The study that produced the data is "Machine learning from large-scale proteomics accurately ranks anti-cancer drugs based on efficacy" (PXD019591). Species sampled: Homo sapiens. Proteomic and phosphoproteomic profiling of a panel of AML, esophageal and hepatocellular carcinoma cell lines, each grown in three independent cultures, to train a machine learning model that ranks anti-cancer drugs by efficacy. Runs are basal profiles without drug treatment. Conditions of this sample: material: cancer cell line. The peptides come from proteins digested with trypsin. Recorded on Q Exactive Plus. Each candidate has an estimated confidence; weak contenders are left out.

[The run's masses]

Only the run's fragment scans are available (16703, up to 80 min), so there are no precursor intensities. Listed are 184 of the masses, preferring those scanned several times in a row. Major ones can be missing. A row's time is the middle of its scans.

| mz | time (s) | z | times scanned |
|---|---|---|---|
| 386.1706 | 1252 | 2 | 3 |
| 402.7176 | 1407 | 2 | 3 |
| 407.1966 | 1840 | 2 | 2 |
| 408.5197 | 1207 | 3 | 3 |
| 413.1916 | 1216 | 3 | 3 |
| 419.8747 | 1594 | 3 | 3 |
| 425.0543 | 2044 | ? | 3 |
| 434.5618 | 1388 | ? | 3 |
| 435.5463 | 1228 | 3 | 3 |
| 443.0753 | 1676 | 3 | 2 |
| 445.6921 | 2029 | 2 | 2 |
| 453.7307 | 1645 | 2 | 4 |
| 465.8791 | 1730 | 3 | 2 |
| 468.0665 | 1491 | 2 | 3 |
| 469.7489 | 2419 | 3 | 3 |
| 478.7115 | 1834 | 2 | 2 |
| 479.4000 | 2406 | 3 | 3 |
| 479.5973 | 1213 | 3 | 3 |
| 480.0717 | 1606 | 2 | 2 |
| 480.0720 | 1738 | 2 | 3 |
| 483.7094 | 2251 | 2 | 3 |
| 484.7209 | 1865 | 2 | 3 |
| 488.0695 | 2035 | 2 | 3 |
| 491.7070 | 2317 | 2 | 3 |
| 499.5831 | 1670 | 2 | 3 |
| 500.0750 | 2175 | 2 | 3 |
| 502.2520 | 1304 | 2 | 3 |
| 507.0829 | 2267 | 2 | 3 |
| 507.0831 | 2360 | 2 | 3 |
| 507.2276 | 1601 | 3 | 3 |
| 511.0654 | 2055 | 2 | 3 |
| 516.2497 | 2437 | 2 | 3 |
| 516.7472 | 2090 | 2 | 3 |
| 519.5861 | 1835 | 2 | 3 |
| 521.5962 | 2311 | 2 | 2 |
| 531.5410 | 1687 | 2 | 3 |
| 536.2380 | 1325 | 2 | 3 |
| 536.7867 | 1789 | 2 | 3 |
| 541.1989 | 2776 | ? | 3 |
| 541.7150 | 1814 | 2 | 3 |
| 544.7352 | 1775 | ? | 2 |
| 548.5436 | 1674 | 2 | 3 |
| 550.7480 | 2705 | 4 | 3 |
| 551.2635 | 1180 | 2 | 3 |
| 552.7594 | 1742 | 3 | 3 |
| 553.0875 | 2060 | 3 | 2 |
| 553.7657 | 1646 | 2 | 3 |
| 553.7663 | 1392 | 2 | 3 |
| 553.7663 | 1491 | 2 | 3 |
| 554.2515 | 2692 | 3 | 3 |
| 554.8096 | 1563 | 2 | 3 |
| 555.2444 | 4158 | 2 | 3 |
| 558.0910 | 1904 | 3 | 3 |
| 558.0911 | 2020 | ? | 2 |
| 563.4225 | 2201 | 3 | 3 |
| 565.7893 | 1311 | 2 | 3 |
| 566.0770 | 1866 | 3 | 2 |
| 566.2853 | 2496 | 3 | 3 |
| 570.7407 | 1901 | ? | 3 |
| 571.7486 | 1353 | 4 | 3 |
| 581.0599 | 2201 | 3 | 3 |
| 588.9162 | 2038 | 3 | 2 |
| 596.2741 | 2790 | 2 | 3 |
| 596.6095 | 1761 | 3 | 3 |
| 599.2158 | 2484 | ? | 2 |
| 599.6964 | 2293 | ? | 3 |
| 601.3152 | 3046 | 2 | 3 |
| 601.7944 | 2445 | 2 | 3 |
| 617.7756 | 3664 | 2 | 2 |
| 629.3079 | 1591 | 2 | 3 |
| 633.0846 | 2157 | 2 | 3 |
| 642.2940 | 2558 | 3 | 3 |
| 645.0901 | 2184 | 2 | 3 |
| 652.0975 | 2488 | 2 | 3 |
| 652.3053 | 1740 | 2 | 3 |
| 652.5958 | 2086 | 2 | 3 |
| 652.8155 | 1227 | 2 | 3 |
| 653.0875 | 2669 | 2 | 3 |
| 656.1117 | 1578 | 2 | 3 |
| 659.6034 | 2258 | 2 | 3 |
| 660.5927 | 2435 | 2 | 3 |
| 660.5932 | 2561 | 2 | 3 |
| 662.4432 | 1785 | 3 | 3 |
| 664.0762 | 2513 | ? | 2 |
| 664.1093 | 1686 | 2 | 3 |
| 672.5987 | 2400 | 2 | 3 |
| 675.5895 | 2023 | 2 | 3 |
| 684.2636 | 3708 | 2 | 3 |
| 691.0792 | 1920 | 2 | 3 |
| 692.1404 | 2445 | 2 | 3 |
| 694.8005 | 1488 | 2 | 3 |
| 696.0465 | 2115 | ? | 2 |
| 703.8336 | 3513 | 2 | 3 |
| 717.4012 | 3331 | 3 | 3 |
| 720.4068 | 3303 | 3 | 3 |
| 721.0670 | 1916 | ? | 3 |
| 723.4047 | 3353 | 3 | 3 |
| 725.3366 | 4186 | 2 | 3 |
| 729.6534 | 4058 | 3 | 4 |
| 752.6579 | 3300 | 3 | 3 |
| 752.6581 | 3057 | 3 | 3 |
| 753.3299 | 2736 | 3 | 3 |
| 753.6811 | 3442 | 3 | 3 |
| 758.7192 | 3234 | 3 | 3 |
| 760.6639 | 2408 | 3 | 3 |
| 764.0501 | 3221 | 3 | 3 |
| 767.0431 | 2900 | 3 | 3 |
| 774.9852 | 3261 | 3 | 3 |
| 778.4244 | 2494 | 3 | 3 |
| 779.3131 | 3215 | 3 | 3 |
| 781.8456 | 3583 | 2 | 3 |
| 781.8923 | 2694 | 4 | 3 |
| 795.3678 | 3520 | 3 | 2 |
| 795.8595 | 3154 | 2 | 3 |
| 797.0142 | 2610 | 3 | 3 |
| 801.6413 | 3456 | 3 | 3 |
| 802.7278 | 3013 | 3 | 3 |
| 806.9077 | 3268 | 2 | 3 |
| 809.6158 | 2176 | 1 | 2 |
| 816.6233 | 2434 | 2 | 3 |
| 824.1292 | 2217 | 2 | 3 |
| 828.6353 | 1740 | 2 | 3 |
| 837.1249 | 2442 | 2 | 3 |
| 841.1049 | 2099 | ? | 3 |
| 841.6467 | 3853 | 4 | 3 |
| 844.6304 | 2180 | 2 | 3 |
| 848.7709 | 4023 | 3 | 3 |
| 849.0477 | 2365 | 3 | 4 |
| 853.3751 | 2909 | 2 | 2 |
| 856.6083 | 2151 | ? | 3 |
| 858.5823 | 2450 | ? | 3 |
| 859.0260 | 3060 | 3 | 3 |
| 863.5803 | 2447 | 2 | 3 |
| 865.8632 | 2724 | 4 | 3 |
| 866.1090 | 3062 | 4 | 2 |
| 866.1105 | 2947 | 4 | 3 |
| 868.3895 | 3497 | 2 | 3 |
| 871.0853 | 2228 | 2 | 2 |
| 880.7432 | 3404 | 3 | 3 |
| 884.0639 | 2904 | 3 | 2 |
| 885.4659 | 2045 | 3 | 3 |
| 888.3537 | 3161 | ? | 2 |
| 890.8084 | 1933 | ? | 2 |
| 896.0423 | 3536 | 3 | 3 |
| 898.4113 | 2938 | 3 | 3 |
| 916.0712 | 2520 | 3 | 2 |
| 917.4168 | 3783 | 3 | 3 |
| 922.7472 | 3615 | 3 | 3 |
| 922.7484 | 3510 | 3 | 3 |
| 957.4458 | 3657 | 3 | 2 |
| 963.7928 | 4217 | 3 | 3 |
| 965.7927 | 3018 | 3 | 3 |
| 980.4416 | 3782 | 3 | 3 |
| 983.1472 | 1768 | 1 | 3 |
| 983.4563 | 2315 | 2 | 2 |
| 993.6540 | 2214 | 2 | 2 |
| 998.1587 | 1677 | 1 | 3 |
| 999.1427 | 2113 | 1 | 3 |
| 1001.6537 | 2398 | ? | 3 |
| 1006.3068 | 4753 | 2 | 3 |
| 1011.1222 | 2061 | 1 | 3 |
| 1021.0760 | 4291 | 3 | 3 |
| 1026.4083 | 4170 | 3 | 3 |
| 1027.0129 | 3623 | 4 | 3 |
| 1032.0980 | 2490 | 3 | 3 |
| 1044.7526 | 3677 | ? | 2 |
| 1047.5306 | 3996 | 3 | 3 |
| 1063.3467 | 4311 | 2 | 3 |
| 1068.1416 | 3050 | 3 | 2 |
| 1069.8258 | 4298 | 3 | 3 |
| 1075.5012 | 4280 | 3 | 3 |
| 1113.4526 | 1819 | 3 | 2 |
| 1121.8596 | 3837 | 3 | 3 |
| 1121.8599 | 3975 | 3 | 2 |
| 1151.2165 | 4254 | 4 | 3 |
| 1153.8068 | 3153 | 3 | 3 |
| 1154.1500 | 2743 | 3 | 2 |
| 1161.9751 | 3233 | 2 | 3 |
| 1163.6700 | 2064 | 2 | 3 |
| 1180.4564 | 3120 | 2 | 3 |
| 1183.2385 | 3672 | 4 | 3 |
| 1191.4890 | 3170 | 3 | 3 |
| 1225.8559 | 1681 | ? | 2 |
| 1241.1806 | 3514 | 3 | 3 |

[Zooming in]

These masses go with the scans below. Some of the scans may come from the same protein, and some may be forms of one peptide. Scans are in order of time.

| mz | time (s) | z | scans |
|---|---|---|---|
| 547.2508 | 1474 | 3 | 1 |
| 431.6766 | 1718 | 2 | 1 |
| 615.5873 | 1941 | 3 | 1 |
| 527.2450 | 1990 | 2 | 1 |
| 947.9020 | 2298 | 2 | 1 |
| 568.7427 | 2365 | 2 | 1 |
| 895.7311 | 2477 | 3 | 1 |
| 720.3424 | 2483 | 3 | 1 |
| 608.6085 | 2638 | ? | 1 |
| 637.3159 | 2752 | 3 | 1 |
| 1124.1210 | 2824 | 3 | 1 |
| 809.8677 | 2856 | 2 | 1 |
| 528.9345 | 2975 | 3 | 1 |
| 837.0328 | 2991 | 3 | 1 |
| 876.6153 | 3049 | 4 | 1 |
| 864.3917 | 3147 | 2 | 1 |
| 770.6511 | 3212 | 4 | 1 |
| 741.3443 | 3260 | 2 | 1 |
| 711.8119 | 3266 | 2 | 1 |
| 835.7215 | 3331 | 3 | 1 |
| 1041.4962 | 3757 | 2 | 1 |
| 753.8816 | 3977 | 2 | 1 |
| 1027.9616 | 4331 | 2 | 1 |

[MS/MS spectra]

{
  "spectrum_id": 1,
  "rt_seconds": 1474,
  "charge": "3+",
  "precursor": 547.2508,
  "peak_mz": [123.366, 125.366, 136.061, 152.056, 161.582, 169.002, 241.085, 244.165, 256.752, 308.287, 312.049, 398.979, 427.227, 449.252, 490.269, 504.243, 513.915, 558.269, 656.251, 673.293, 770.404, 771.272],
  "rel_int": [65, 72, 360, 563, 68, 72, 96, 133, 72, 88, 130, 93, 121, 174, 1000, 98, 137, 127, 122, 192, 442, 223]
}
Peptide call: KKAEPSEVDMNS(+79.97)PK (good, 90%)
Protein: Nucleolar RNA helicase 2 (DDX21, Q9NR30)
What each peak is:
y2: 244.165
y4-H3PO4: 427.227
b10^2: 558.269
y5: 656.251
y6-H3PO4: 673.293
b7: 770.404
y6: 771.272

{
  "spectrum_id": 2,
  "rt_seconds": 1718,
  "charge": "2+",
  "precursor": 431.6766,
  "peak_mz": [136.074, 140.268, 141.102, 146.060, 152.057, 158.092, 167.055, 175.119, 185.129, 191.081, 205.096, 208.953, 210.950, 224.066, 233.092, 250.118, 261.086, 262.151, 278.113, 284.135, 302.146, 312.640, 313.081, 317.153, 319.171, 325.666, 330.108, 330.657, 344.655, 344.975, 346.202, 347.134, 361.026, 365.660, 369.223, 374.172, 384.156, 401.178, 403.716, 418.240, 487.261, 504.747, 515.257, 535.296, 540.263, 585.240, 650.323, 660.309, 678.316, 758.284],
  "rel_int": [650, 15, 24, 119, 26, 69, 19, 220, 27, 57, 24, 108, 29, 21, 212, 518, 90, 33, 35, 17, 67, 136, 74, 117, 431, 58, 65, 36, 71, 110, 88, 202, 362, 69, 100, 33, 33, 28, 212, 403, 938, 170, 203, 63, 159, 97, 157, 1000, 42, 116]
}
Peptide call: NYS(+79.97)VGSR (firm, 99%)
Protein: 6-phosphofructo-2-kinase/fructose-2,6-bisphosphatase 2 (PFKFB2, O60825)
What each peak is:
imm. Y: 136.074
y1-NH3: 158.092
y1: 175.119
a2: 250.118
b2-NH3: 261.086
y2: 262.151
b2: 278.113
y3-NH3: 302.146
y3: 319.171
y6-H3PO4^2: 325.666
b3-H3PO4: 347.134
y4: 418.240
y5-H3PO4: 487.261
y5: 585.240
y6-H3PO4: 650.323

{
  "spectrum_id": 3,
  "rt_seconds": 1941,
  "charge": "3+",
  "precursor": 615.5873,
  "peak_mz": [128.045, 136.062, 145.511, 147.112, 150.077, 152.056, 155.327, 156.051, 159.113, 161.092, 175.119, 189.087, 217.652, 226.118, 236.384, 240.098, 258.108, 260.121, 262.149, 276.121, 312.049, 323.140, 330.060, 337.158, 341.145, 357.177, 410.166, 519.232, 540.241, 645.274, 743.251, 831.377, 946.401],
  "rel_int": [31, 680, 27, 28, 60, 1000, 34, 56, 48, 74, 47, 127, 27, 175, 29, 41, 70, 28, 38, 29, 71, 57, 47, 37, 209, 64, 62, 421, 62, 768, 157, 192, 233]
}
Peptide call: TSSVSNPQDSVGS(+79.97)PC(+57.02)SR (firm, 99%)
Protein: Paxillin (PXN, P49023)
What each peak is:
a2: 161.092
y1: 175.119
b2: 189.087
internal-PQ: 226.118
b3-H2O: 258.108
y4^2: 260.121
y2: 262.149
b3: 276.121
y6-H3PO4^2: 323.140
internal-PQD: 341.145
b4-H2O: 357.177
y4: 519.232
y6-H3PO4: 645.274
y6: 743.251
y8-H3PO4: 831.377
y9-H3PO4: 946.401

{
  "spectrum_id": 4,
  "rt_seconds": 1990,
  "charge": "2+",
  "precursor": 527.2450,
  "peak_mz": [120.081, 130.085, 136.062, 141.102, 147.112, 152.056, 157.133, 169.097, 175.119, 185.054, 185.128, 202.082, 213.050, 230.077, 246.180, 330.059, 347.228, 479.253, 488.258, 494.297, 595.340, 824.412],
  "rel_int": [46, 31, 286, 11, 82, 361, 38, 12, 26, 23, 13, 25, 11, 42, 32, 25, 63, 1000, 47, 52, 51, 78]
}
Peptide call: NDNDTFTVK (firm, 99%)
Protein: Filamin-A (FLNA, P21333) (or a close relative)
What each peak is:
imm. F: 120.081
y1-NH3: 130.085
y1: 147.112
a2: 202.082
b2-NH3: 213.050
b2: 230.077
y2: 246.180
y3: 347.228
y4: 494.297
y5: 595.340
y7: 824.412

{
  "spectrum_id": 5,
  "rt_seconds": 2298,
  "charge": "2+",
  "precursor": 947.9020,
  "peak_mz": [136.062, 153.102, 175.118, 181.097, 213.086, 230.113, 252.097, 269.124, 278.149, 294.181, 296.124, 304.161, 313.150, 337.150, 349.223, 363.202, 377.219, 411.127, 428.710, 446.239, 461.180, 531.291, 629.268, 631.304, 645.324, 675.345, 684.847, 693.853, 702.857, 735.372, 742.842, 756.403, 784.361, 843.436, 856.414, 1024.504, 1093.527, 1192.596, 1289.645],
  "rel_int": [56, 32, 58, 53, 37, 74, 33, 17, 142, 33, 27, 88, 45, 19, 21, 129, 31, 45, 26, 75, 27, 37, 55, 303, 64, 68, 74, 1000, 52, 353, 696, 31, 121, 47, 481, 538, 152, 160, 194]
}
Peptide call: TQT(+79.97)PPVS(+79.97)PAPQPTEER (firm, 99%)
Protein: Src substrate cortactin (CTTN, Q14247)
What each peak is:
y1: 175.118
b2-NH3: 213.086
b2: 230.113
internal-PPV: 294.181
y2: 304.161
b3-H3PO4: 313.150
b3: 411.127
internal-PPVS(+79.97): 461.180
internal-PPVS(+79.97)PA: 629.268
y5: 631.304
y12-H3PO4^2: 645.324
y13-H3PO4^2: 693.853
y13^2: 742.842
y14-H3PO4^2: 784.361
y7: 856.414
y9: 1024.504
y10-H3PO4: 1093.527
y11-H3PO4: 1192.596
y12-H3PO4: 1289.645

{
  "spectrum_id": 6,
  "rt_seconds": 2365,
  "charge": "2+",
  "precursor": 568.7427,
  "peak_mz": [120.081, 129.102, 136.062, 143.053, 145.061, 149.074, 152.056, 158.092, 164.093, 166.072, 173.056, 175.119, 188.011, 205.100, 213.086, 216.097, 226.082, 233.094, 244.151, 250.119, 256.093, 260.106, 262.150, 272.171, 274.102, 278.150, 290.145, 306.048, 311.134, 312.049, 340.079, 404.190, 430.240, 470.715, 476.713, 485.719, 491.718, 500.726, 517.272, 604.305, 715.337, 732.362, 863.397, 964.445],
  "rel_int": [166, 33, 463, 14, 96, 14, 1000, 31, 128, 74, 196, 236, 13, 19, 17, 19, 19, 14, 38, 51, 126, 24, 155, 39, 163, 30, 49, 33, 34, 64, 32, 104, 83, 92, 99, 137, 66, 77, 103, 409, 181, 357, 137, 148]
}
Peptide call: none found

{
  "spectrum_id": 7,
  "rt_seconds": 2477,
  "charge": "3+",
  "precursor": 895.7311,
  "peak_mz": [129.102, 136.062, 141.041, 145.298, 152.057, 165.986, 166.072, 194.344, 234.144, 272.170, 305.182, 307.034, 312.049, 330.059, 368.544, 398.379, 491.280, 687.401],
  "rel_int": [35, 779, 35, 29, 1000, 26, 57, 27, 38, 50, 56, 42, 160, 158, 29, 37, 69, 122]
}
Peptide call: ATEETGQAQSGQANC(+57.02)QGLS(+79.97)PVSVASK (tentative, 55%) or something else (tentative, 45%)
Protein: Zinc finger transcription factor Trps1 (TRPS1, Q9UHF7), if the peptide is right
What each peak is:
y1-H2O: 129.102
y2: 234.144
y3: 305.182
y5: 491.280
y7: 687.401

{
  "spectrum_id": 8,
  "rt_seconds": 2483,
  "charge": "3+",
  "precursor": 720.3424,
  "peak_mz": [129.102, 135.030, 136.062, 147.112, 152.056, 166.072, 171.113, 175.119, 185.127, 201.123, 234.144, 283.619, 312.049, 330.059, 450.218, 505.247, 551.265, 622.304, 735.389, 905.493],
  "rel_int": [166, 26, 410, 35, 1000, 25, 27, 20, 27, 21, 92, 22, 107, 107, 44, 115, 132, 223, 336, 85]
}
Peptide call: KVTAEADSSS(+79.97)PTGILATSESK (tentative, 55%) or KVTAEADSS(+79.97)SPTGILATSESK (speculative, 10%) or KVTAEADS(+79.97)SSPTGILATSESK (speculative, 10%) or KVT(+79.97)AEADSSSPTGILATSESK (speculative, 5%) or something else (speculative, 20%)
These differ only in where the modification sits.
Protein: Shootin-1 (SHTN1, A0MZ66)
What each peak is, taking the likeliest candidate:
y1-H2O: 129.102
y1: 147.112
y2: 234.144
y4: 450.218
y5: 551.265
y6: 622.304
y7: 735.389
y9: 905.493

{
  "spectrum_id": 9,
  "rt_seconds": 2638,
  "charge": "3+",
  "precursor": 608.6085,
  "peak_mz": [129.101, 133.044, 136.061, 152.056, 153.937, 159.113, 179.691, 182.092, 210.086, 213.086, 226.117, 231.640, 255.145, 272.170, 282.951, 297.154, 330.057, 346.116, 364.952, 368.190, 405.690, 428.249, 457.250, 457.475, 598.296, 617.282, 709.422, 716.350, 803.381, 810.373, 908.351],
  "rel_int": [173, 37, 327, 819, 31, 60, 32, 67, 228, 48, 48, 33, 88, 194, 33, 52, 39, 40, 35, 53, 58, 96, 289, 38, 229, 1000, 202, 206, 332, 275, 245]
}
Peptide call: DSGRLS(+79.97)PDLSVC(+57.02)GQPR (fair, 80%) or DS(+79.97)GRLSPDLSVC(+57.02)GQPR (speculative, 10%)
These differ only in where the modification sits.
Protein: Serine/threonine-protein kinase haspin (HASPIN, Q8TF76)
What each peak is, taking the likeliest candidate:
imm. C(cam): 133.044
internal-PD: 213.086
internal-QP: 226.117
y2-NH3: 255.145
y2: 272.170
internal-C(+57.02)GQ: 346.116
b8-H3PO4^2: 405.690
y4: 457.250
b6-H3PO4: 598.296
y5: 617.282
y6: 716.350
y7: 803.381
b8-H3PO4: 810.373
b8: 908.351

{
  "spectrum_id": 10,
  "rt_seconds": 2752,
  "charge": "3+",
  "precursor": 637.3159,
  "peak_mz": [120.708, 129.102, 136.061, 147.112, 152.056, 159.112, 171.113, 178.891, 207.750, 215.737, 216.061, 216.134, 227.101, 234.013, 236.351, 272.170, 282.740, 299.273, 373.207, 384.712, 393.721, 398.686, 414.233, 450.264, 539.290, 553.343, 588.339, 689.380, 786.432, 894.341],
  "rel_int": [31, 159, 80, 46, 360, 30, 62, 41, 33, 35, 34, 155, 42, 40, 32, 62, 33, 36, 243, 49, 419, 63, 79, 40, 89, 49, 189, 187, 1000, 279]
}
Peptide call: T(+79.97)PLSQSMSVLPTSKPEK (tentative, 40%) or TPLSQSMS(+79.97)VLPTSKPEK (speculative, 15%) or TPLSQS(+79.97)MSVLPTSKPEK (speculative, 15%) or TPLS(+79.97)QSMSVLPTSKPEK (speculative, 15%)
These differ only in where the modification sits.
Protein: Rab11 family-interacting protein 1 (RAB11FIP1, Q6WKZ4)
What each peak is, taking the likeliest candidate:
y1-H2O: 129.102
y1: 147.112
internal-SK: 216.134
internal-PE: 227.101
y3: 373.207
y7-H2O^2: 384.712
y7^2: 393.721
internal-PTSK: 414.233
y8^2: 450.264
y5: 588.339
y6: 689.380
y7: 786.432
b8-H2O: 894.341

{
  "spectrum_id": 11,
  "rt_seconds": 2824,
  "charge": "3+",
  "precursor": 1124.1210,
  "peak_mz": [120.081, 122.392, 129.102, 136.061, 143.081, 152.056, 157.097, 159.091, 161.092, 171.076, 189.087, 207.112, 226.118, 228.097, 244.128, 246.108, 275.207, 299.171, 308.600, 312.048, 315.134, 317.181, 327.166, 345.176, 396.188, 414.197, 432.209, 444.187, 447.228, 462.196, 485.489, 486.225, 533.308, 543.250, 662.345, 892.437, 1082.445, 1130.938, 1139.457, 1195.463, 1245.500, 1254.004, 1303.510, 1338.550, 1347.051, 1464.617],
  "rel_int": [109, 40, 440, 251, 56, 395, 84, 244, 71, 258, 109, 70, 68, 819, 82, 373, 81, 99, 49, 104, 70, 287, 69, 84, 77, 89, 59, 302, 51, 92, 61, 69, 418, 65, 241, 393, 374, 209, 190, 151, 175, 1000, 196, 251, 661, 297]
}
Peptide call: STGVSFWTQDSDENEQEQQS(+79.97)DTEEGSNKK (fair, 65%) or STGVSFWTQDS(+79.97)DENEQEQQSDTEEGSNKK (speculative, 25%) or something else (speculative, 10%)
These differ only in where the modification sits.
Protein: Protein phosphatase 1 regulatory subunit 12A (PPP1R12A, O14974)
What each peak is, taking the likeliest candidate:
imm. F: 120.081
y1-H2O: 129.102
internal-GV: 157.097
imm. W: 159.091
a2: 161.092
b2-H2O: 171.076
b2: 189.087
internal-GVS-H2O: 226.118
b3-H2O: 228.097
internal-GVS: 244.128
b3: 246.108
y2: 275.207
a4: 317.181
b4-H2O: 327.166
b4: 345.176
b5-H2O: 414.197
b5: 432.209
y5: 533.308
y6: 662.345
y8: 892.437
y19-H3PO4^2: 1082.445
y22^2: 1303.510

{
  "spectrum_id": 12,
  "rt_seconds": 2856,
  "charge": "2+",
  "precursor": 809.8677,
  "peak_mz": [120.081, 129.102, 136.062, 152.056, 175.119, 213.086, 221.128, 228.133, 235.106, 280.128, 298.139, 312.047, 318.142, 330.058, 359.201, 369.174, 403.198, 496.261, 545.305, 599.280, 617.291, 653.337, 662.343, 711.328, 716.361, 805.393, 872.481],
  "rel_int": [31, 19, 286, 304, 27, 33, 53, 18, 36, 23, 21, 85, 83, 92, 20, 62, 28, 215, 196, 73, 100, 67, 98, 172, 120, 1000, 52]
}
Peptide call: TFS(+79.97)LDAVPPDHSPR (tentative, 50%) or T(+79.97)FSLDAVPPDHSPR (tentative, 40%)
These differ only in where the modification sits.
Protein: Rhotekin (RTKN, Q9BST9)
What each peak is, taking the likeliest candidate:
imm. F: 120.081
y1: 175.119
internal-PD: 213.086
a2: 221.128
b3-H3PO4: 318.142
y3: 359.201
y7^2: 403.198
y4: 496.261
b6-H3PO4: 617.291
b7-H3PO4: 716.361
y7: 805.393

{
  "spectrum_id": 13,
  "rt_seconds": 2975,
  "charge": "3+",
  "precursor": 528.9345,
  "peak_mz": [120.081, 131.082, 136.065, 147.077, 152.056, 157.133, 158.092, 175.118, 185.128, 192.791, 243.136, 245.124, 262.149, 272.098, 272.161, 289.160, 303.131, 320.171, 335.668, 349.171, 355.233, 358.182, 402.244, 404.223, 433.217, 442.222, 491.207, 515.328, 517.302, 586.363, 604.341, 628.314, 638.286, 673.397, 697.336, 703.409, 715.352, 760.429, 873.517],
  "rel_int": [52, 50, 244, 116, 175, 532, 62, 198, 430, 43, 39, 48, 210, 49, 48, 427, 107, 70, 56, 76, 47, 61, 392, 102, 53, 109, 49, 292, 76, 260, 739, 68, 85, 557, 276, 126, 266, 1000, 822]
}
Peptide call: YRPAS(+79.97)ASVSALIGGR (fair, 80%) or YRPASAS(+79.97)VSALIGGR (speculative, 20%)
These differ only in where the modification sits.
Protein: Isoform Crk-I of Adapter molecule crk (CRK, P46108-2)
What each peak is, taking the likeliest candidate:
y1-NH3: 158.092
y1: 175.118
internal-SAL: 272.161
y3: 289.160
b2: 320.171
internal-ALIG: 355.233
b7-H3PO4^2: 358.182
y4: 402.244
b9-H2O^2: 491.207
y5: 515.328
y6: 586.363
b6-H3PO4: 628.314
y7: 673.397
b7-H3PO4: 715.352

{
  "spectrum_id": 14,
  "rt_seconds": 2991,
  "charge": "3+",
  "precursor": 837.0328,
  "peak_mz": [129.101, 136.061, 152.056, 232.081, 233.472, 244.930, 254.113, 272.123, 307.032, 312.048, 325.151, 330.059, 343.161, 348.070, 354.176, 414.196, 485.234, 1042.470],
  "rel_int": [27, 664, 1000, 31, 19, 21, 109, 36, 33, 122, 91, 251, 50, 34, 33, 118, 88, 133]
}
Peptide call: (+42.01)-AASAAAASAAAASAASGS(+79.97)PGPGEGSAGGEK (tentative, 40%) or (+42.01)-AASAAAASAAAASAAS(+79.97)GSPGPGEGSAGGEK (speculative, 5%) or (+42.01)-AASAAAASAAAAS(+79.97)AASGSPGPGEGSAGGEK (speculative, 5%) or (+42.01)-AASAAAAS(+79.97)AAAASAASGSPGPGEGSAGGEK (speculative, 5%) or something else (tentative, 45%)
These differ only in where the modification sits.
Protein: Transcription intermediary factor 1-beta (TRIM28, Q13263), if the peptide is right
What each peak is, taking the likeliest candidate:
y1-H2O: 129.101
b3-H2O: 254.113
b3: 272.123
b4-H2O: 325.151
b4: 343.161
b5: 414.196
b6: 485.234
y12: 1042.470

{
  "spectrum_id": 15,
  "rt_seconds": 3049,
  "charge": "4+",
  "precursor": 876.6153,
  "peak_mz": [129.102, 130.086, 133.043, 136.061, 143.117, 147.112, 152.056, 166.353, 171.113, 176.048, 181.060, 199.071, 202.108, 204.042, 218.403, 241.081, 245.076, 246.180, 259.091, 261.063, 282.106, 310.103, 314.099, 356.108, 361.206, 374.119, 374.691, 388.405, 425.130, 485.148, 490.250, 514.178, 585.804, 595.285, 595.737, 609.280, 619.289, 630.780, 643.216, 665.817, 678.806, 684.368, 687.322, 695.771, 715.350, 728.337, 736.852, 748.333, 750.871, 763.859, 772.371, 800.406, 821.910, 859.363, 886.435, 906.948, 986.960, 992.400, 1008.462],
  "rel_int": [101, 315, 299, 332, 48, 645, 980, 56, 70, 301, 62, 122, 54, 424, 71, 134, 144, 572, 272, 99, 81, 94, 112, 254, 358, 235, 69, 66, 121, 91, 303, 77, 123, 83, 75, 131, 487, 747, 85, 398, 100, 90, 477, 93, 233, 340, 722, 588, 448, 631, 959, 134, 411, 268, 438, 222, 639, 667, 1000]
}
Peptide call: none found

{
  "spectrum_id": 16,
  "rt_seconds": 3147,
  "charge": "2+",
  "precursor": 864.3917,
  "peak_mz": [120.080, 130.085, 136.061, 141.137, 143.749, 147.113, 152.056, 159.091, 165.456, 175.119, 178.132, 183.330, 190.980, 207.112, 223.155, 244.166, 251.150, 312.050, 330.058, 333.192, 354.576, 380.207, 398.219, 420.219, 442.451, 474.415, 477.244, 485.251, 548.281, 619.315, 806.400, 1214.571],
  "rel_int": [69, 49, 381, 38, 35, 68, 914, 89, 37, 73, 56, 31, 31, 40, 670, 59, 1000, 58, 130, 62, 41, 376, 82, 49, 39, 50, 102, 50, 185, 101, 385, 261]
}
Peptide call: HLFSS(+79.97)TENLAAGSWK (tentative, 55%) or HLFSST(+79.97)ENLAAGSWK (tentative, 40%)
These differ only in where the modification sits.
Protein: Rab11 family-interacting protein 1 (RAB11FIP1, Q6WKZ4)
What each peak is, taking the likeliest candidate:
imm. F: 120.080
y1-NH3: 130.085
y1: 147.113
imm. W: 159.091
a2: 223.155
b2: 251.150
y2: 333.192
b3-H2O: 380.207
b3: 398.219
y3: 420.219
y4: 477.244
b4: 485.251
y5: 548.281
y6: 619.315

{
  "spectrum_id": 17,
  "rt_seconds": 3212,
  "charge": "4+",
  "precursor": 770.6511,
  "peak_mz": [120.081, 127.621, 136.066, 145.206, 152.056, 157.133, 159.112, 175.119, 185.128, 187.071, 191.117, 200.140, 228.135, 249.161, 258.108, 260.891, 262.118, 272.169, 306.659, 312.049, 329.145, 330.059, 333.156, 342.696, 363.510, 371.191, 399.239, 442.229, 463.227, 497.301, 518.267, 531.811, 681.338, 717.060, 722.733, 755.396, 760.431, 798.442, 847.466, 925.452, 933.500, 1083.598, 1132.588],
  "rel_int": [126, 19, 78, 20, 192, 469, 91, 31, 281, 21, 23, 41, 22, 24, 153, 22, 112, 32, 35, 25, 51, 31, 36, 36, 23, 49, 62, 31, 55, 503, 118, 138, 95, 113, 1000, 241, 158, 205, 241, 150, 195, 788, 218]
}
Peptide call: LALAAGPALRPDM(+15.99)SYAERLAAERQHAER (tentative, 60%) or something else (tentative, 40%)
Protein: Atrophin-1 (ATN1, P54259), if the peptide is right
What each peak is:
a2: 157.133
y1: 175.119
b2: 185.128
y7^2: 463.227
b6: 497.301
y7: 925.452

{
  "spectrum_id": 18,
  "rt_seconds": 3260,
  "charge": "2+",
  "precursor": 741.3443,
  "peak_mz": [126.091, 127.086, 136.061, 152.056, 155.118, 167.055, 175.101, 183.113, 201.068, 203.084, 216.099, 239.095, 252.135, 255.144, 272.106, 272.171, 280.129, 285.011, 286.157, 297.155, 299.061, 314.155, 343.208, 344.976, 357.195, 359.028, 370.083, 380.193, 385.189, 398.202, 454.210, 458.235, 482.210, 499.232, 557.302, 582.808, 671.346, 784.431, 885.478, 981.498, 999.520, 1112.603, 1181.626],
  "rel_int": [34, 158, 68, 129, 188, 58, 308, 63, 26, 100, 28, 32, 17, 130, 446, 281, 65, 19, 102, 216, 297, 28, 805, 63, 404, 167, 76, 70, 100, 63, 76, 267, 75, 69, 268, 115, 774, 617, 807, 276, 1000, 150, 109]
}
Peptide call: AMS(+79.97)LNTLNVDAPR (firm, 99%)
Protein: Kinesin light chain 3 (KLC3, Q6P597)
What each peak is:
b2: 203.084
internal-NT: 216.099
y2-NH3: 255.144
b3-H3PO4: 272.106
y2: 272.171
y3: 343.208
b3: 370.083
b4-H3PO4: 385.189
y4: 458.235
b5-H3PO4: 499.232
y5: 557.302
y6: 671.346
y7: 784.431
y8: 885.478
y9: 999.520
y10: 1112.603
y11-H3PO4: 1181.626

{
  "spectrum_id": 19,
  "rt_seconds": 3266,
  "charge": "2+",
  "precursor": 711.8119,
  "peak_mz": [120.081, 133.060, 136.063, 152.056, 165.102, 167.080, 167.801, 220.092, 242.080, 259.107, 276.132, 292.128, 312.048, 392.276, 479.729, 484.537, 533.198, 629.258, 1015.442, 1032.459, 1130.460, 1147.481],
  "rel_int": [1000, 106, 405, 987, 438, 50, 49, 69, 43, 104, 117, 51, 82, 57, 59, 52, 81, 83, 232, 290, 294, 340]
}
Peptide call: no peptide assigned

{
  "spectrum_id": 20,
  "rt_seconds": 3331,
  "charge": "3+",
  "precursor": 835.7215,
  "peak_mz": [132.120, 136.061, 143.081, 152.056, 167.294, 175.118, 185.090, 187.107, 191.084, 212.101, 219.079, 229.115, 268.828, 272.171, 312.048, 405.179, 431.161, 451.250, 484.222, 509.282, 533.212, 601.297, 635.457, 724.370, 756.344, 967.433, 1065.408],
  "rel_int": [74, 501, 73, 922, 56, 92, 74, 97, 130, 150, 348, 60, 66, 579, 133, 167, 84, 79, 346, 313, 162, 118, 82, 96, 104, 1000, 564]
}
Peptide call: SMVSPVPSPTGTISVPNSC(+57.02)PAS(+79.97)PR (good, 90%)
Protein: Forkhead box protein K1 (FOXK1, P85037)
What each peak is:
y1: 175.118
internal-SP: 185.090
internal-VS: 187.107
a2: 191.084
internal-PN: 212.101
b2: 219.079
y2: 272.171
b4: 405.179
b5-H2O: 484.222
y5-H3PO4: 509.282
y9^2: 533.212
b6: 601.297
y7-H3PO4: 756.344
y9-H3PO4: 967.433
y9: 1065.408

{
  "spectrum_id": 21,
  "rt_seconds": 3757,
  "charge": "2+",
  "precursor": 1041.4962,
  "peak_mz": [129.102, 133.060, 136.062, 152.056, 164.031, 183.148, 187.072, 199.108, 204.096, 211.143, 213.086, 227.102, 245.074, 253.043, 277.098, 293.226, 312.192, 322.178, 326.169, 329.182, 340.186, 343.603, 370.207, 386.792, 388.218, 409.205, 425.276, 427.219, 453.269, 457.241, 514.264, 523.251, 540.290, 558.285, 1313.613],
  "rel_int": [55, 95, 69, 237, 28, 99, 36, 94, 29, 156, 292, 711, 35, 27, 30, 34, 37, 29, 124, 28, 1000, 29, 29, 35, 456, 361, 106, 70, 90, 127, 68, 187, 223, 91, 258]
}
Peptide call: IPEISIQDMTAQVTS(+79.97)PSGK (good, 90%)
Protein: Filamin-A (FLNA, P21333)
What each peak is:
y1-H2O: 129.102
a2: 183.148
b2: 211.143
a3: 312.192
b3-H2O: 322.178
internal-SIQ: 329.182
b3: 340.186
y4-H2O: 370.207
y4: 388.218
a4: 425.276
internal-PEIS: 427.219
b4: 453.269
y5-H3PO4: 457.241
y6-H3PO4: 558.285

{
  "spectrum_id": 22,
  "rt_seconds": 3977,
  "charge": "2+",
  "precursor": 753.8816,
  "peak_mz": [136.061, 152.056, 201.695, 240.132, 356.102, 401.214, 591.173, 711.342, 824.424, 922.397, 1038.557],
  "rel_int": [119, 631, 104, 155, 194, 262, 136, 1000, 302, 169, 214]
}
Peptide call: DLKPDNILIT(+79.97)ER (tentative, 60%) or something else (tentative, 40%)
Protein: Serine/threonine-protein kinase 35 (STK35, Q8TDR2), if the peptide is right
What each peak is:
y5: 711.342
y6: 824.424

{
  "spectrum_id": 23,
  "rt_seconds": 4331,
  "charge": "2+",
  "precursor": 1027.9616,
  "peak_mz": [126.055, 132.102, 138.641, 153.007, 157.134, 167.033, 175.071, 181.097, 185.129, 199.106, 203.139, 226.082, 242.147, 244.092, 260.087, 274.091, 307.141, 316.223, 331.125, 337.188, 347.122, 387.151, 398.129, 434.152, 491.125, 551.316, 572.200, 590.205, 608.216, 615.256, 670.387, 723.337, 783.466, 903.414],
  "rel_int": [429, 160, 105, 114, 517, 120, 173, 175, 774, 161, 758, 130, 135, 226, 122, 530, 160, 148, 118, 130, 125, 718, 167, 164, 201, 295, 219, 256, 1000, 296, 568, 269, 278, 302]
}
Peptide call: SSSSSGDPSSDPLGS(+79.97)PTLLAL (fair, 75%) or SSSSSGDPSS(+79.97)DPLGSPTLLAL (speculative, 5%) or something else (speculative, 20%)
These differ only in where the modification sits.
Protein: Fos-related antigen 1 (FOSL1, P15407), if the peptide is right
What each peak is, taking the likeliest candidate:
y1: 132.102
b2: 175.071
y2-H2O: 185.129
y2: 203.139
b3-H2O: 244.092
internal-SGD: 260.087
y3: 316.223
b4-H2O: 331.125
internal-SSGD: 347.122
internal-DPSS: 387.151
b7-H2O: 590.205
b7: 608.216

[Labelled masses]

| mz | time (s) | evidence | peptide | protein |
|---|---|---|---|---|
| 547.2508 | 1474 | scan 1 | KKAEPSEVDMNS(+79.97)PK | DDX21 |
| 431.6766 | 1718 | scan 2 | NYS(+79.97)VGSR | PFKFB2 |
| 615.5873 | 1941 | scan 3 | TSSVSNPQDSVGS(+79.97)PC(+57.02)SR | PXN |
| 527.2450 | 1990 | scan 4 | NDNDTFTVK | FLNA (or a close relative) |
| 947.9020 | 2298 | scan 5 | TQT(+79.97)PPVS(+79.97)PAPQPTEER | CTTN |
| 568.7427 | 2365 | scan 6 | unknown | - |
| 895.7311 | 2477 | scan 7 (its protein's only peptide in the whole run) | ATEETGQAQSGQANC(+57.02)QGLS(+79.97)PVSVASK (uncertain) | TRPS1, if the peptide is right (rests on one peptide) |
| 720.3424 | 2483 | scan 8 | KVTAEADSSS(+79.97)PTGILATSESK (site uncertain) | SHTN1 |
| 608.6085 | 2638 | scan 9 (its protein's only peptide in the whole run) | DSGRLS(+79.97)PDLSVC(+57.02)GQPR (site uncertain) | HASPIN (rests on one peptide) |
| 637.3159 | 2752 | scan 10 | T(+79.97)PLSQSMSVLPTSKPEK (site uncertain) | RAB11FIP1 |
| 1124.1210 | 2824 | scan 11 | STGVSFWTQDSDENEQEQQS(+79.97)DTEEGSNKK (site uncertain) | PPP1R12A |
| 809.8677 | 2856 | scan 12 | TFS(+79.97)LDAVPPDHSPR (site uncertain) | RTKN |
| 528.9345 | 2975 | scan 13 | YRPAS(+79.97)ASVSALIGGR (site uncertain) | CRK |
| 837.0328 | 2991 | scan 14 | (+42.01)-AASAAAASAAAASAASGS(+79.97)PGPGEGSAGGEK (only a guess) | TRIM28, if the peptide is right |
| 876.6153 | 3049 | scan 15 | unknown | - |
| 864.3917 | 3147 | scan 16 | HLFSS(+79.97)TENLAAGSWK (site uncertain) | RAB11FIP1 |
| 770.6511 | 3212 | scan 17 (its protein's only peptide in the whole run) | LALAAGPALRPDM(+15.99)SYAERLAAERQHAER (uncertain) | ATN1, if the peptide is right (rests on one peptide) |
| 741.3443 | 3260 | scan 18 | AMS(+79.97)LNTLNVDAPR | KLC3 |
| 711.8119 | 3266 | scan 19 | unknown | - |
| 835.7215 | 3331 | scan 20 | SMVSPVPSPTGTISVPNSC(+57.02)PAS(+79.97)PR | FOXK1 |
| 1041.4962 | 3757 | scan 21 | IPEISIQDMTAQVTS(+79.97)PSGK | FLNA |
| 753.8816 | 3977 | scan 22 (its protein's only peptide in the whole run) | DLKPDNILIT(+79.97)ER (uncertain) | STK35, if the peptide is right (rests on one peptide) |
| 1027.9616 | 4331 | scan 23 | SSSSSGDPSSDPLGS(+79.97)PTLLAL (uncertain) | FOSL1, if the peptide is right |

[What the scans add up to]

- Scans 4 and 21: 2 peptides of Filamin-A (FLNA, P21333). These scans cover residues 829-837 and 2166-2184 of its 2647 residues. 1 of the peptides could also come from a close relative.
- Scans 10 and 16: 2 peptides of Rab11 family-interacting protein 1 (RAB11FIP1, Q6WKZ4). These scans cover residues 229-245 and 353-367 of its 1283 residues.